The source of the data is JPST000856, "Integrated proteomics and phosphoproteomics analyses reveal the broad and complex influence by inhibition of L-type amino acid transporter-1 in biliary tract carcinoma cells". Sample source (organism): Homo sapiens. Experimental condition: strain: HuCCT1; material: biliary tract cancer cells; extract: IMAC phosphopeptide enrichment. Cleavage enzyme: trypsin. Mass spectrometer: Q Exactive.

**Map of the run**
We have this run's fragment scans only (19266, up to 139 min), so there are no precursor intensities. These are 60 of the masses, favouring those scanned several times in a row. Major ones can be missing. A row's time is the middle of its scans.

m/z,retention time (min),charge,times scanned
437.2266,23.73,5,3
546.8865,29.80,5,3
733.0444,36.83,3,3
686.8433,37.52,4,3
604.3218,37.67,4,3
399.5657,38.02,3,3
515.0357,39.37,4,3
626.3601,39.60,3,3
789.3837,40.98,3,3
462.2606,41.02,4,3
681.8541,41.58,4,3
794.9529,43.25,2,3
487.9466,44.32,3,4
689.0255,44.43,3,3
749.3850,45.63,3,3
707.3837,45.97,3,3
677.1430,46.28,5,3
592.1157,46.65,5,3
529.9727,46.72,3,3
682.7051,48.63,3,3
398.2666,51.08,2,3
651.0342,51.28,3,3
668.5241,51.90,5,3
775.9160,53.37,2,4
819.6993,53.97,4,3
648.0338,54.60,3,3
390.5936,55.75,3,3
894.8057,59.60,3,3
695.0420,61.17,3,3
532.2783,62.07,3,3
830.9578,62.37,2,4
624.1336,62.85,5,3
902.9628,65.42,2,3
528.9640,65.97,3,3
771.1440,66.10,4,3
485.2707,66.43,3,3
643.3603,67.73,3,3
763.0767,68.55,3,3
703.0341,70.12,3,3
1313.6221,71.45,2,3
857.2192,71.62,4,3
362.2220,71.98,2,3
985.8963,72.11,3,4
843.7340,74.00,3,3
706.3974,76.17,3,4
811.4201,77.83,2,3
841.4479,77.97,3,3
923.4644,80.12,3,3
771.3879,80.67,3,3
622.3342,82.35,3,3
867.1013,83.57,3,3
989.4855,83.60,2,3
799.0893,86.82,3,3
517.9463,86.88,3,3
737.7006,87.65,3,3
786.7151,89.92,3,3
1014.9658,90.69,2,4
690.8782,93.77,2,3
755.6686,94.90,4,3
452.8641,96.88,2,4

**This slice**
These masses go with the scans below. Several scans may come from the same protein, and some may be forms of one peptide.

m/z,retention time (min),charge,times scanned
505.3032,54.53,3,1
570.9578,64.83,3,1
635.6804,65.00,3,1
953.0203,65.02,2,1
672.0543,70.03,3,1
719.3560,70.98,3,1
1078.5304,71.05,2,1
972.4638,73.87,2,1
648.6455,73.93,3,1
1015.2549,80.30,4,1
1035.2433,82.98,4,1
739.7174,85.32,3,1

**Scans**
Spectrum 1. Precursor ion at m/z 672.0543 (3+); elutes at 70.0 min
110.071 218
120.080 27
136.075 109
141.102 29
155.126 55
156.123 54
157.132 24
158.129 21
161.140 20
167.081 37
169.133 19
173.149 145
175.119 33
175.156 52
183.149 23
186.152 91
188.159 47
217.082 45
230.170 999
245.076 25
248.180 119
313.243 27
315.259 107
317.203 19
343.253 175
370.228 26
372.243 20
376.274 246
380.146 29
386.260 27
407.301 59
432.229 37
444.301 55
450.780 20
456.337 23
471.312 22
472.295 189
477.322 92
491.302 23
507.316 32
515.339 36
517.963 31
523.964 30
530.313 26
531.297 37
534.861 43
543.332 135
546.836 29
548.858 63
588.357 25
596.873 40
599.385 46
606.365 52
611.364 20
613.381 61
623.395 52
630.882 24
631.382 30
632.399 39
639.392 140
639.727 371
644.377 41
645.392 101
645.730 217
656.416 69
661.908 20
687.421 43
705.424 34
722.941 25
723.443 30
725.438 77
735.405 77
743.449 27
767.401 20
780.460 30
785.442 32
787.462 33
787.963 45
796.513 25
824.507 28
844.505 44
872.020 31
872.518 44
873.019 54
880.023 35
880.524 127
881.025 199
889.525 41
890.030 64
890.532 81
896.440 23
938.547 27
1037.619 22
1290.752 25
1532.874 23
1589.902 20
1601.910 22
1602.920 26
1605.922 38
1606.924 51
Fragment ions: 376.274 [y1+]; 477.322 [y2+]; 606.365 [y3+]; 735.405 [y4+]; 546.836 [y5++]; 343.253 [b1+]; 472.295 [b2+]; 543.332 [b3+]; 656.416 [b4+]; 588.357 [y3-H2O+]; 630.882 [y7-H3PO4++]; 687.421 [y8-H3PO4++]; 722.941 [y9-H3PO4++]; 787.462 [y10-H3PO4++]; 725.438 [b5-H3PO4+]; 824.507 [b6-H3PO4+]; 315.259 [a1+]; 444.301 [a2+]; 515.339 [a3+]; 639.392 [p-H3PO4+++]; 230.170 [cleaved tag]; 631.382 [y7-H3PO4++ 13C]; 723.443 [y9-H3PO4++ 13C]; 787.963 [y10-H3PO4++ 13C]
Matches:
1) [+229.1629]-LEALS[+79.9663]VK[+229.1629]EETK[+229.1629] | very strong
Source protein: Ran-specific GTPase-activating protein (RANBP1, P43487)

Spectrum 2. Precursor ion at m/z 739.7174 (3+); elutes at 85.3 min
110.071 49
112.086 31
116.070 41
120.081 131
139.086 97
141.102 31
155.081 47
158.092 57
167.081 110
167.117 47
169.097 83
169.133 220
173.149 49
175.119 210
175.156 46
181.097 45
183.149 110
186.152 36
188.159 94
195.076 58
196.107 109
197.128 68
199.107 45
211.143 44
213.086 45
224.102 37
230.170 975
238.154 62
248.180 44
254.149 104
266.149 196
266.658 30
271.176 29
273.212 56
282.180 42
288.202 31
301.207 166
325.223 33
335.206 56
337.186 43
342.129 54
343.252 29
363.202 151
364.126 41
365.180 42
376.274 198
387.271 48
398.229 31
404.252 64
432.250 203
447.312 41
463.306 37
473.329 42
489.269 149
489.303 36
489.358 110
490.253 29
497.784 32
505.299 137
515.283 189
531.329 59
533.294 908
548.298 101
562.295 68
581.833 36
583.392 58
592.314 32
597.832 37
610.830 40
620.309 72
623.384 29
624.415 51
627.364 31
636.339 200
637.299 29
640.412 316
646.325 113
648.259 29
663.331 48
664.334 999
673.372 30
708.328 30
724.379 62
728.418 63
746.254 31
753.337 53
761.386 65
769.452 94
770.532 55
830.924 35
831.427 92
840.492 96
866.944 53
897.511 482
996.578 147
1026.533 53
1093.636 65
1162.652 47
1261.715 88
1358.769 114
Fragment ions: 175.119 [y1+]; 288.202 [y2+]; 387.271 [y3+]; 583.392 [y5+]; 640.412 [y6+]; 769.452 [y7+]; 840.492 [y8+]; 897.511 [y9+]; 996.578 [y10+]; 1093.636 [y11+]; 301.207 [b1+]; 432.250 [b2+]; 533.294 [b3+]; 664.334 [b4+]; 761.386 [b5+]; 158.092 [y1-NH3+]; 271.176 [y2-NH3+]; 623.384 [y6-NH3+]; 1162.652 [y12-H3PO4+]; 581.833 [y12-H3PO4++]; 1261.715 [y13-H3PO4+]; 1358.769 [y14-H3PO4+]; 728.418 [y15-H3PO4++]; 515.283 [b3-H2O+]; 646.325 [b4-H2O+]; 1026.533 [b8-H3PO4+]; 273.212 [a1+]; 404.252 [a2+]; 505.299 [a3+]; 636.339 [a4+]; 155.081 [GP internal]; 169.133 [PV-CO internal]; 197.128 [PV internal]; 254.149 [PVG internal]; 364.126 [PVS[+79.9663] internal]; 112.086 [imm. R-NH3]; 230.170 [cleaved tag]
Matches:
1) [+229.1629]-AMTMPPVS[+79.9663]PVGAEGPVVLR | very strong
Source protein: Spectrin beta chain, non-erythrocytic 2 (SPTBN2, O15020)

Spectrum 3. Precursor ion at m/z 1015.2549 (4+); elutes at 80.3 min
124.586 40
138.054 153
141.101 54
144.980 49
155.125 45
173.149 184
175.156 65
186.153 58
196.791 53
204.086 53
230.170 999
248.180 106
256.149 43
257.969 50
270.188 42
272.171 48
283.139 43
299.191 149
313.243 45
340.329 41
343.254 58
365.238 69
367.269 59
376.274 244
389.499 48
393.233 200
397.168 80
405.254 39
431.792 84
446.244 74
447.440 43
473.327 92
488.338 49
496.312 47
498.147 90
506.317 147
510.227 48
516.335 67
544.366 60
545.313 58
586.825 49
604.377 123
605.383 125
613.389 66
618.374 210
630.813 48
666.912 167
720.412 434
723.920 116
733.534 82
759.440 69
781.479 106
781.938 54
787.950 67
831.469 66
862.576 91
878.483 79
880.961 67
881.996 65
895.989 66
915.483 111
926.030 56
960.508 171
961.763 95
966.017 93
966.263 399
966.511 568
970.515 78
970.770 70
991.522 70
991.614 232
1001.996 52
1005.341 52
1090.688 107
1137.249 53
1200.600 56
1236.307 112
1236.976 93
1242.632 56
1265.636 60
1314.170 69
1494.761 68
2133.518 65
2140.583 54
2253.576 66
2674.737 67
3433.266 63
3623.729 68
Fragment ions: 376.274 [y1+]; 733.534 [y2+]; 367.269 [y2++]; 862.576 [y3+]; 431.792 [y3++]; 991.614 [y4+]; 496.312 [y4++]; 1090.688 [y5+]; 781.938 [y9++]; 393.233 [b1+]; 506.317 [b2+]; 605.383 [b3+]; 720.412 [b4+]; 878.483 [b6+]; 618.374 [b7++]; 723.920 [b9++]; 759.440 [b10++]; 787.950 [b11++]; 831.469 [b12++]; 895.989 [b13++]; 960.508 [b14++]; 880.961 [y11-H3PO4++]; 365.238 [a1+]; 283.139 [PNA internal]; 516.335 [GTK[+229.1629] internal]; 613.389 [GTK[+229.1629]P internal]; 230.170 [cleaved tag]
Matches:
1) [+229.1629]-YLVDGTK[+229.1629]PNAGSEEIS[+79.9663]S[+79.9663]EDDELVEEK[+229.1629]K[+229.1629] | very strong
Source protein: Protein AATF (AATF, Q9NY61)

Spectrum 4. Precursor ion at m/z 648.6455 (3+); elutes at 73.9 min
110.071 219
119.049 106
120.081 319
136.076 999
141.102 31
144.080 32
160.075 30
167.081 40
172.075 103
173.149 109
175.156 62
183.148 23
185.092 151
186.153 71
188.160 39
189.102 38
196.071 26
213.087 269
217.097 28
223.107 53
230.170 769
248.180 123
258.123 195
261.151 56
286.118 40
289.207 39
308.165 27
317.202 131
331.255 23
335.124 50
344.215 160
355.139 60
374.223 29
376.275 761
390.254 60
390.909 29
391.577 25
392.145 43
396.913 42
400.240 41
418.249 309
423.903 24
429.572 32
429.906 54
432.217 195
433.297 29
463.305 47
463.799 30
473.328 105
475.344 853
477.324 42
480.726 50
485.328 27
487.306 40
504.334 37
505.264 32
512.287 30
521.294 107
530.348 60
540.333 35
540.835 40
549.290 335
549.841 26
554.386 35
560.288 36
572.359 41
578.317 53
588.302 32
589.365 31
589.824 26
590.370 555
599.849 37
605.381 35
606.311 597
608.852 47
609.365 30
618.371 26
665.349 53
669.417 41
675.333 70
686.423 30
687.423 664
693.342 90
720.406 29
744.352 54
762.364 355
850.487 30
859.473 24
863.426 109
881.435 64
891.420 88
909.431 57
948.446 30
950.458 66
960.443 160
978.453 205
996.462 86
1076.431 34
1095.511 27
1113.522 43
Fragment ions: 376.275 [y1+]; 475.344 [y2+]; 590.370 [y3+]; 687.423 [y4+]; 344.215 [y4++]; 850.487 [y5+]; 317.202 [b1+]; 418.249 [b2+]; 549.290 [b3+]; 606.311 [b4+]; 693.342 [b5+]; 572.359 [y3-H2O+]; 669.417 [y4-H2O+]; 400.240 [b2-H2O+]; 588.302 [b4-H2O+]; 675.333 [b5-H2O+]; 762.364 [b6-H3PO4+]; 909.431 [b7-H3PO4+]; 996.462 [b8-H3PO4+]; 1076.431 [b8-H2O+]; 289.207 [a1+]; 390.254 [a2+]; 521.294 [a3+]; 578.317 [a4+]; 665.349 [a5+]; 185.092 [PD-CO internal]; 213.087 [PD internal]; 120.081 [imm. F]; 136.076 [imm. Y]; 230.170 [cleaved tag]
Matches:
1) [+229.1629]-STMGSS[+79.9663]FSYPDVK[+229.1629] | strong
Source protein: Keratinocyte differentiation factor 1 (KDF1, Q8NAX2) (or a close relative)

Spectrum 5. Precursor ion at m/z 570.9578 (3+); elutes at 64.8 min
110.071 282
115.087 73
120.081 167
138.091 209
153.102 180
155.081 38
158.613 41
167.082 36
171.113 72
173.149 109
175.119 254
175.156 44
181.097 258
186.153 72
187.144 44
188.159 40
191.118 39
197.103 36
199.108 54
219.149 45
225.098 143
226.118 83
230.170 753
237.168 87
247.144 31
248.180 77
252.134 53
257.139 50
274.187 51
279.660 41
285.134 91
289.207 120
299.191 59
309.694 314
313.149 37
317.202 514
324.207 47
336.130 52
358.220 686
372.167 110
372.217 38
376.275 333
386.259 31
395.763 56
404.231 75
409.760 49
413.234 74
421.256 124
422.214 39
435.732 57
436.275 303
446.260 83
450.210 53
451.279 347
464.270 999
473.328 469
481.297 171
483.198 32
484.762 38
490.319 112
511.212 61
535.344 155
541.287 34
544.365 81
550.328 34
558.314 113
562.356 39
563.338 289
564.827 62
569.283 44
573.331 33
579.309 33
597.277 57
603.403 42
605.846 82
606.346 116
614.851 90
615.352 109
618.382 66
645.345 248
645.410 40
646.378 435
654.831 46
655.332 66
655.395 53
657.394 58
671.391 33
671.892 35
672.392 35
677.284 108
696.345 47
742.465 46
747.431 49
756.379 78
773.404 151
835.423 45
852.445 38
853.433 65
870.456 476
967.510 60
Fragment ions: 175.119 [y1+]; 274.187 [y2+]; 421.256 [y3+]; 558.314 [y4+]; 279.660 [y4++]; 645.345 [y5+]; 773.404 [y6+]; 870.456 [y7+]; 435.732 [y7++]; 967.510 [y8+]; 317.202 [b1+]; 464.270 [b2+]; 563.338 [b3+]; 404.231 [y3-NH3+]; 541.287 [y4-NH3+]; 756.379 [y6-NH3+]; 852.445 [y7-H2O+]; 853.433 [y7-NH3+]; 446.260 [b2-H2O+]; 646.378 [b4-H3PO4+]; 289.207 [a1+]; 436.275 [a2+]; 535.344 [a3+]; 197.103 [SH-CO internal]; 219.149 [FV-CO internal]; 225.098 [SH internal]; 226.118 [PQ internal]; 247.144 [FV internal]; 257.139 [HF-CO internal]; 285.134 [HF internal]; 313.149 [PQS internal]; 372.167 [SHF internal]; 450.210 [PQSH internal]; 597.277 [PQSHF internal]; 696.345 [PQSHFV internal]; 110.071 [imm. H]; 120.081 [imm. F]; 230.170 [cleaved tag]
Matches:
1) [+229.1629]-SFVT[+79.9663]PPQSHFVR | very strong
Source protein: RecQ-like DNA helicase BLM (BLM, P54132)

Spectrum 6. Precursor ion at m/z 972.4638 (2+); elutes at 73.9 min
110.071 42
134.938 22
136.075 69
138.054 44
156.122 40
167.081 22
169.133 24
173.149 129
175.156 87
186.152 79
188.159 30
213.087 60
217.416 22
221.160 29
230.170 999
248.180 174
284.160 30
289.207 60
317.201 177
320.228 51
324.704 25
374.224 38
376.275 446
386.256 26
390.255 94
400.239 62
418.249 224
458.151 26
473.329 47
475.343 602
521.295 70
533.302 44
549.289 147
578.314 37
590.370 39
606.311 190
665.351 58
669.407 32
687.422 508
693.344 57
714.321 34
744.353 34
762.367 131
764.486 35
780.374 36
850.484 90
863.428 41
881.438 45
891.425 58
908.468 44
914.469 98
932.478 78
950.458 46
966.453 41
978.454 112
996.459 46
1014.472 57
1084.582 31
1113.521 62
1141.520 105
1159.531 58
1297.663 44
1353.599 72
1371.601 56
Same neutral mass as scan 4, at another charge and at about the same time. Recurring here: that scan's b3+, b4+, b5+, y1+, y2+, y3+, y4+ and y5+.
Fragment ions: 376.275 [y1+]; 475.343 [y2+]; 590.370 [y3+]; 687.422 [y4+]; 850.484 [y5+]; 1084.582 [y7+]; 317.201 [b1+]; 418.249 [b2+]; 549.289 [b3+]; 606.311 [b4+]; 693.344 [b5+]; 669.407 [y4-H2O+]; 1297.663 [y10-H3PO4+]; 400.239 [b2-H2O+]; 762.367 [b6-H3PO4+]; 996.459 [b8-H3PO4+]; 1159.531 [b9-H3PO4+]; 1371.601 [b11-H3PO4+]; 289.207 [a1+]; 390.255 [a2+]; 521.295 [a3+]; 578.314 [a4+]; 665.351 [a5+]; 213.087 [PD internal]; 136.075 [imm. Y]; 230.170 [cleaved tag]
Matches:
1) [+229.1629]-STMGSS[+79.9663]FSYPDVK[+229.1629] | weak
2) [+229.1629]-STMGSSFS[+79.9663]YPDVK[+229.1629] | weak
The doubt is over which residue is modified.
Source protein: Keratinocyte differentiation factor 1 (KDF1, Q8NAX2) (or a close relative)

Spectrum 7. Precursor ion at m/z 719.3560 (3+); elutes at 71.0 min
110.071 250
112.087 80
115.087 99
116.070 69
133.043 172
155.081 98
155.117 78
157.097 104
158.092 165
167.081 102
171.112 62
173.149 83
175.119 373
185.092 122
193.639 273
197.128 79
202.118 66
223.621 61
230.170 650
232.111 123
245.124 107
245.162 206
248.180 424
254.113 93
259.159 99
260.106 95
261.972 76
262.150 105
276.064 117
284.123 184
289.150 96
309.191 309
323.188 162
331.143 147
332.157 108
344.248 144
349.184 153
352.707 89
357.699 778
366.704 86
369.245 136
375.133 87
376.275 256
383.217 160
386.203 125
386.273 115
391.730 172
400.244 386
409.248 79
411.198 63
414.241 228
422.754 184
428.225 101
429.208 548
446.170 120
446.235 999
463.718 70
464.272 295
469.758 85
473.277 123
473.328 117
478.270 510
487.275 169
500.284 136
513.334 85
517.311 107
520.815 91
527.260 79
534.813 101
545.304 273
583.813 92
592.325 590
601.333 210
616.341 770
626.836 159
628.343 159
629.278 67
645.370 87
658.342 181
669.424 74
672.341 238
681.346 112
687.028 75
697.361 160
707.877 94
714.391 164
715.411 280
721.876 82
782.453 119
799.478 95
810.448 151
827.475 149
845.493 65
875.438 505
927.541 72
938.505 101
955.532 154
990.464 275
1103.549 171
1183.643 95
Fragment ions: 175.119 [y1+]; 262.150 [y2+]; 349.184 [y3+]; 446.235 [y4+]; 223.621 [y4++]; 545.304 [y5+]; 616.341 [y6+]; 715.411 [y7+]; 875.438 [y8+]; 990.464 [y9+]; 1103.549 [y10+]; 386.273 [b1+]; 193.639 [b1++]; 517.311 [b2+]; 259.159 [b2++]; 645.370 [b3+]; 323.188 [b3++]; 527.260 [b6++]; 158.092 [y1-NH3+]; 245.124 [y2-NH3+]; 332.157 [y3-NH3+]; 428.225 [y4-H2O+]; 429.208 [y4-NH3+]; 500.284 [b2-NH3+]; 628.343 [b3-NH3+]; 714.391 [b4-H3PO4+]; 357.699 [b4-H3PO4++]; 827.475 [b5-H3PO4+]; 414.241 [b5-H3PO4++]; 955.532 [b6-H3PO4+]; 478.270 [b6-H3PO4++]; 534.813 [b7-H3PO4++]; 1183.643 [b8-H3PO4+]; 592.325 [b8-H3PO4++]; 672.341 [b9-H3PO4++]; 721.876 [b10-H3PO4++]; 157.097 [PS-CO internal]; 167.081 [PS-H2O internal]; 171.112 [VA internal]; 185.092 [PS internal]; 197.128 [VP internal]; 232.111 [MQ-CO internal]; 260.106 [MQ internal]; 276.064 [DC[+57.0215] internal]; 331.143 [C[+57.0215]VA internal]; 375.133 [DC[+57.0215]V internal]; 446.170 [DC[+57.0215]VA internal]; 112.087 [imm. R-NH3]; 133.043 [imm. C(cam)]; 230.170 [cleaved tag]
Matches:
1) [+229.1629]-RMQS[+79.9663]LQLDC[+57.0215]VAVPSSR | very strong
Source protein: Receptor-interacting serine/threonine-protein kinase 1 (RIPK1, Q13546)

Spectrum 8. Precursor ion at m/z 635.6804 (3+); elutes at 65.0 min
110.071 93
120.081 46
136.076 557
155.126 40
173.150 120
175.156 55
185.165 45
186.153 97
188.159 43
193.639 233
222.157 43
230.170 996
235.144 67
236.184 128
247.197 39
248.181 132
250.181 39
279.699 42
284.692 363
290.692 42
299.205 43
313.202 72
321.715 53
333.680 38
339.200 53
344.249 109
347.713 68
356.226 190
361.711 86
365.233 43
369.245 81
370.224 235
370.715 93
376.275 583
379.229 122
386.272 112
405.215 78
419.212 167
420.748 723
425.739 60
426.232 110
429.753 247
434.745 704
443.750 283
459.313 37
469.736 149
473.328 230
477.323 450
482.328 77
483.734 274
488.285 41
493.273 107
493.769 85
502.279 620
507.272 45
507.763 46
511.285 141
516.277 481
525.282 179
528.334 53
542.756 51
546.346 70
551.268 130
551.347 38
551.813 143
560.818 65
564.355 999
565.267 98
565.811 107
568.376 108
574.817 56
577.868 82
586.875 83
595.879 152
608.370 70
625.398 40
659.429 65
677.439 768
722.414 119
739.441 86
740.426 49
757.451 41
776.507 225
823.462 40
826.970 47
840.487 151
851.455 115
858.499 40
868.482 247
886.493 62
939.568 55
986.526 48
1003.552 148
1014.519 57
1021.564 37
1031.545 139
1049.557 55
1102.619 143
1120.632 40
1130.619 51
Fragment ions: 376.275 [y1+]; 477.323 [y2+]; 564.355 [y3+]; 677.439 [y4+]; 776.507 [y5+]; 939.568 [y6+]; 386.272 [b1+]; 193.639 [b1++]; 250.181 [b2++]; 333.680 [b3++]; 419.212 [b5++]; 483.734 [b6++]; 565.267 [b7++]; 459.313 [y2-H2O+]; 546.346 [y3-H2O+]; 659.429 [y4-H2O+]; 482.328 [b2-NH3+]; 568.376 [b3-H3PO4+]; 284.692 [b3-H3PO4++]; 625.398 [b4-H3PO4+]; 313.202 [b4-H3PO4++]; 739.441 [b5-H3PO4+]; 370.224 [b5-H3PO4++]; 868.482 [b6-H3PO4+]; 434.745 [b6-H3PO4++]; 1031.545 [b7-H3PO4+]; 516.277 [b7-H3PO4++]; 1130.619 [b8-H3PO4+]; 565.811 [b8-H3PO4++]; 136.076 [imm. Y]; 230.170 [cleaved tag]
Matches:
1) [+229.1629]-RLS[+79.9663]GNEYVLSTK[+229.1629] | very strong
Source protein: High affinity cAMP-specific and IBMX-insensitive 3',5'-cyclic phosphodiesterase 8A (PDE8A, O60658)

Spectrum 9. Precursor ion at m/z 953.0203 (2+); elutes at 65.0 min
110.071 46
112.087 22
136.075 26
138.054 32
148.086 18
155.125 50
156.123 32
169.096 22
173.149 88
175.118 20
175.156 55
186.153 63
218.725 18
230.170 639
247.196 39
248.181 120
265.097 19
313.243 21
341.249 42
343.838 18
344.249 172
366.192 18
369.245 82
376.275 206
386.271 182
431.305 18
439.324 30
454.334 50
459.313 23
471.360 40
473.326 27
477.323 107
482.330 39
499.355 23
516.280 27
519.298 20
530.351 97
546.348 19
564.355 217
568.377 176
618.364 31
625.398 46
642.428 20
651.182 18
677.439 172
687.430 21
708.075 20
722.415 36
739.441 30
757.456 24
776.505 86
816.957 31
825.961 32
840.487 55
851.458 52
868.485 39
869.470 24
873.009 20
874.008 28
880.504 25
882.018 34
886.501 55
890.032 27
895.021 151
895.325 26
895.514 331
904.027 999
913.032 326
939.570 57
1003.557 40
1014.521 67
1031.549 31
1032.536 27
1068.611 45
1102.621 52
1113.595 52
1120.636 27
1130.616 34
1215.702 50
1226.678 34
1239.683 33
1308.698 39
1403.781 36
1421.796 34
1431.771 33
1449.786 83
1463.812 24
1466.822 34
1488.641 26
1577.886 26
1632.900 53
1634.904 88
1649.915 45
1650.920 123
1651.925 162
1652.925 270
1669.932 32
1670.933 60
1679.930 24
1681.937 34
The same neutral mass as scan 8, at another charge and at about the same time. Recurring here: scan 8's b1+, y1+, y2+, y3+, y4+, y5+ and y6+.
Fragment ions: 376.275 [y1+]; 477.323 [y2+]; 564.355 [y3+]; 677.439 [y4+]; 776.505 [y5+]; 939.570 [y6+]; 1068.611 [y7+]; 1239.683 [y9+]; 386.271 [b1+]; 499.355 [b2+]; 459.313 [y2-H2O+]; 546.348 [y3-H2O+]; 1308.698 [y10-H3PO4+]; 482.330 [b2-NH3+]; 568.377 [b3-H3PO4+]; 625.398 [b4-H3PO4+]; 739.441 [b5-H3PO4+]; 868.485 [b6-H3PO4+]; 1031.549 [b7-H3PO4+]; 516.280 [b7-H3PO4++]; 1130.616 [b8-H3PO4+]; 1431.771 [b11-H3PO4+]; 471.360 [a2+]; 904.027 [p-H3PO4++]; 112.087 [imm. R-NH3]; 136.075 [imm. Y]; 230.170 [cleaved tag]
Matches:
1) [+229.1629]-RLS[+79.9663]GNEYVLSTK[+229.1629] | very strong
Source protein: High affinity cAMP-specific and IBMX-insensitive 3',5'-cyclic phosphodiesterase 8A (PDE8A, O60658)

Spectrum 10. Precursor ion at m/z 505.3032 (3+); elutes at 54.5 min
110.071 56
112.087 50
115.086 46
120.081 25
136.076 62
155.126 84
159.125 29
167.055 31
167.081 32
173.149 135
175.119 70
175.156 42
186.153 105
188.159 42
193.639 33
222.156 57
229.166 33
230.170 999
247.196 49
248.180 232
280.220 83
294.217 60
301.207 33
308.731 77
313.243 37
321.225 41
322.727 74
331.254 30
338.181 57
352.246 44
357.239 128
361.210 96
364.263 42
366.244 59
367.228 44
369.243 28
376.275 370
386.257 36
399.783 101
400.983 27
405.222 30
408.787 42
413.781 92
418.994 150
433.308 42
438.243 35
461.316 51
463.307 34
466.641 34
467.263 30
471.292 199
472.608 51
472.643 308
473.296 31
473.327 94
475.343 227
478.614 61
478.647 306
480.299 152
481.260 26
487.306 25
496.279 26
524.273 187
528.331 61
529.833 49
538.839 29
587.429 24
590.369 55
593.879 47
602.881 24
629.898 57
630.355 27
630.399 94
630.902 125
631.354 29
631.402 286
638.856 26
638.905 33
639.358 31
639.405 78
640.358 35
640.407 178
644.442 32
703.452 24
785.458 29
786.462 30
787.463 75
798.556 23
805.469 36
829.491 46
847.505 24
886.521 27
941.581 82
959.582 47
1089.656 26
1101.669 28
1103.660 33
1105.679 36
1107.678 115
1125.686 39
Fragment ions: 376.275 [y1+]; 475.343 [y2+]; 590.369 [y3+]; 703.452 [y4+]; 587.429 [b1+]; 294.217 [b1++]; 644.442 [b2+]; 322.727 [b2++]; 829.491 [y6-H3PO4+]; 357.239 [b3-H3PO4++]; 413.781 [b4-H3PO4++]; 941.581 [b5-H3PO4+]; 471.292 [b5-H3PO4++]; 472.643 [p-H3PO4+++]; 230.170 [cleaved tag]
Matches:
1) [+229.1629]-K[+229.1629]GS[+79.9663]LDVK[+229.1629] | very strong
Source protein: High affinity cAMP-specific and IBMX-insensitive 3',5'-cyclic phosphodiesterase 8A (PDE8A, O60658)

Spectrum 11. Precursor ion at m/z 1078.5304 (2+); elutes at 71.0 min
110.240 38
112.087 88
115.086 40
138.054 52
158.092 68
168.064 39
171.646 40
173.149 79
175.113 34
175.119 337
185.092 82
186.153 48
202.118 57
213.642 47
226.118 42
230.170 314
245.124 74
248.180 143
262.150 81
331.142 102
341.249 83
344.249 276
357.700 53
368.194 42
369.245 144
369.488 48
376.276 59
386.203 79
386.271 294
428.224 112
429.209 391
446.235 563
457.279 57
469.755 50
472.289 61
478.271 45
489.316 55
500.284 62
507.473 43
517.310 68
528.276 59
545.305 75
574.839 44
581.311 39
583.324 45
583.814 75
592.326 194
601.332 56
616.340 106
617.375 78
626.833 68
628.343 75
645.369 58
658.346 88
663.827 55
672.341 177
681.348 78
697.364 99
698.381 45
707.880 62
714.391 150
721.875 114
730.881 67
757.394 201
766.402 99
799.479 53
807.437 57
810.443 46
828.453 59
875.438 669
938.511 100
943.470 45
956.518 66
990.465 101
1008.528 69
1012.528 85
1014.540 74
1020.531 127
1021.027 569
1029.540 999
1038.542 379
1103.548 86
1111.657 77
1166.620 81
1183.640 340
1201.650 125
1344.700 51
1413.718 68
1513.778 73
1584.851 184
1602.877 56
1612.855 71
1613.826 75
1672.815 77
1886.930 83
Same neutral mass as scan 7, in a different charge state and at about the same time. Shared peaks include scan 7's y1+, y2+, y4+, y5+, y6+, y8+, y9+ and y10+.
Fragment ions: 175.119 [y1+]; 262.150 [y2+]; 446.235 [y4+]; 545.305 [y5+]; 616.340 [y6+]; 875.438 [y8+]; 990.465 [y9+]; 1103.548 [y10+]; 1344.700 [y12+]; 386.271 [b1+]; 517.310 [b2+]; 645.369 [b3+]; 158.092 [y1-NH3+]; 245.124 [y2-NH3+]; 428.224 [y4-H2O+]; 429.209 [y4-NH3+]; 528.276 [y5-NH3+]; 698.381 [y7-NH3+]; 1413.718 [y13-H3PO4+]; 1672.815 [y15-H3PO4+]; 500.284 [b2-NH3+]; 628.343 [b3-NH3+]; 714.391 [b4-H3PO4+]; 1183.640 [b8-H3PO4+]; 592.326 [b8-H3PO4++]; 672.341 [b9-H3PO4++]; 721.875 [b10-H3PO4++]; 1513.778 [b11-H3PO4+]; 757.394 [b11-H3PO4++]; 1612.855 [b12-H3PO4+]; 489.316 [a2+]; 617.375 [a3+]; 1029.540 [p-H3PO4++]; 185.092 [PS internal]; 331.142 [C[+57.0215]VA internal]; 112.087 [imm. R-NH3]; 230.170 [cleaved tag]
Matches:
1) [+229.1629]-RMQS[+79.9663]LQLDC[+57.0215]VAVPSSR | very strong
Source protein: Receptor-interacting serine/threonine-protein kinase 1 (RIPK1, Q13546)

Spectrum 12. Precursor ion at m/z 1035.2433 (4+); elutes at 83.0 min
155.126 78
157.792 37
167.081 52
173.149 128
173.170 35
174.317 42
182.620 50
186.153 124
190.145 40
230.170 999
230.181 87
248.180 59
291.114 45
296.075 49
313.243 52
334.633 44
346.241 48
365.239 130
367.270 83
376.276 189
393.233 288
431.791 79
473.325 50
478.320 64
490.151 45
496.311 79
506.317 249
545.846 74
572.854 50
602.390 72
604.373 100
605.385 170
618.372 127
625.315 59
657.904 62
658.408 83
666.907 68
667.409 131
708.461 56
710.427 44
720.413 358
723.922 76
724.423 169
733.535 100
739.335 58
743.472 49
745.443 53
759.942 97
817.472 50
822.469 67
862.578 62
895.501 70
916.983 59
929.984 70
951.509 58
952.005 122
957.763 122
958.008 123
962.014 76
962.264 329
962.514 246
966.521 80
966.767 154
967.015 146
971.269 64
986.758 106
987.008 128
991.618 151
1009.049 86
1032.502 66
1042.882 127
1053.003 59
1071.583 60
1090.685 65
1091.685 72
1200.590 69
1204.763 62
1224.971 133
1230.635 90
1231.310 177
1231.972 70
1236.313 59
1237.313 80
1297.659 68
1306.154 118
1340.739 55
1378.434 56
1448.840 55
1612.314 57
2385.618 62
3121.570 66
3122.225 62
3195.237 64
Relative to scan 3, this peptide measures about 79.95 Da heavier. Shared peaks include that scan's y1+, y2+, y2++, y3+, y3++, y4+, y4++ and y5+.
Fragment ions: 376.276 [y1+]; 733.535 [y2+]; 367.270 [y2++]; 862.578 [y3+]; 431.791 [y3++]; 991.618 [y4+]; 496.311 [y4++]; 1090.685 [y5+]; 545.846 [y5++]; 602.390 [y6++]; 724.423 [y8++]; 393.233 [b1+]; 506.317 [b2+]; 605.385 [b3+]; 720.413 [b4+]; 618.372 [b7++]; 723.922 [b9++]; 822.469 [b12-H3PO4++]; 951.509 [b14-H3PO4++]; 365.239 [a1+]; 478.320 [a2+]; 230.170 [cleaved tag]; 952.005 [b14-H3PO4++ 13C]; 1091.685 [y5+ 13C]
Matches:
1) [+229.1629]-YLVDGTK[+229.1629]PNAGS[+79.9663]EEIS[+79.9663]S[+79.9663]EDDELVEEK[+229.1629]K[+229.1629] | strong
Source protein: Protein AATF (AATF, Q9NY61)

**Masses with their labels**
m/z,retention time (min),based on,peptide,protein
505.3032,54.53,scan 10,[+229.1629]-K[+229.1629]GS[+79.9663]LDVK[+229.1629],PDE8A
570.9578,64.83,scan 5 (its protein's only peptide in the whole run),[+229.1629]-SFVT[+79.9663]PPQSHFVR,BLM (rests on one peptide)
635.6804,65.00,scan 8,[+229.1629]-RLS[+79.9663]GNEYVLSTK[+229.1629],PDE8A
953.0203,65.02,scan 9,[+229.1629]-RLS[+79.9663]GNEYVLSTK[+229.1629],PDE8A
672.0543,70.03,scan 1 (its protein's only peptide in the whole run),[+229.1629]-LEALS[+79.9663]VK[+229.1629]EETK[+229.1629],RANBP1 (rests on one peptide)
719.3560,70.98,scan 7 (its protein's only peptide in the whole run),[+229.1629]-RMQS[+79.9663]LQLDC[+57.0215]VAVPSSR,RIPK1 (rests on one peptide)
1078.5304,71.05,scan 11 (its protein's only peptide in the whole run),[+229.1629]-RMQS[+79.9663]LQLDC[+57.0215]VAVPSSR,RIPK1 (rests on one peptide)
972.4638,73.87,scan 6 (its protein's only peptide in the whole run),[+229.1629]-STMGSS[+79.9663]FSYPDVK[+229.1629] (site uncertain),KDF1 (or a close relative) (rests on one peptide)
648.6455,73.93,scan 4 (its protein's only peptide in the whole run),[+229.1629]-STMGSS[+79.9663]FSYPDVK[+229.1629],KDF1 (or a close relative) (rests on one peptide)
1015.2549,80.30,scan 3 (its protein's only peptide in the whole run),[+229.1629]-YLVDGTK[+229.1629]PNAGSEEIS[+79.9663]S[+79.9663]EDDELVEEK[+229.1629]K[+229.1629],AATF (rests on one peptide)
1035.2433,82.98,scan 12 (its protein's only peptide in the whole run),[+229.1629]-YLVDGTK[+229.1629]PNAGS[+79.9663]EEIS[+79.9663]S[+79.9663]EDDELVEEK[+229.1629]K[+229.1629],AATF (rests on one peptide)
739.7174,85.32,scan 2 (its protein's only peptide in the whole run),[+229.1629]-AMTMPPVS[+79.9663]PVGAEGPVVLR,SPTBN2 (rests on one peptide)

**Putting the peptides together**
- Scans 8, 9 and 10: 2 peptides of High affinity cAMP-specific and IBMX-insensitive 3',5'-cyclic phosphodiesterase 8A (PDE8A, O60658). These scans cover residues 357-363 and 455-466 of its 829 residues.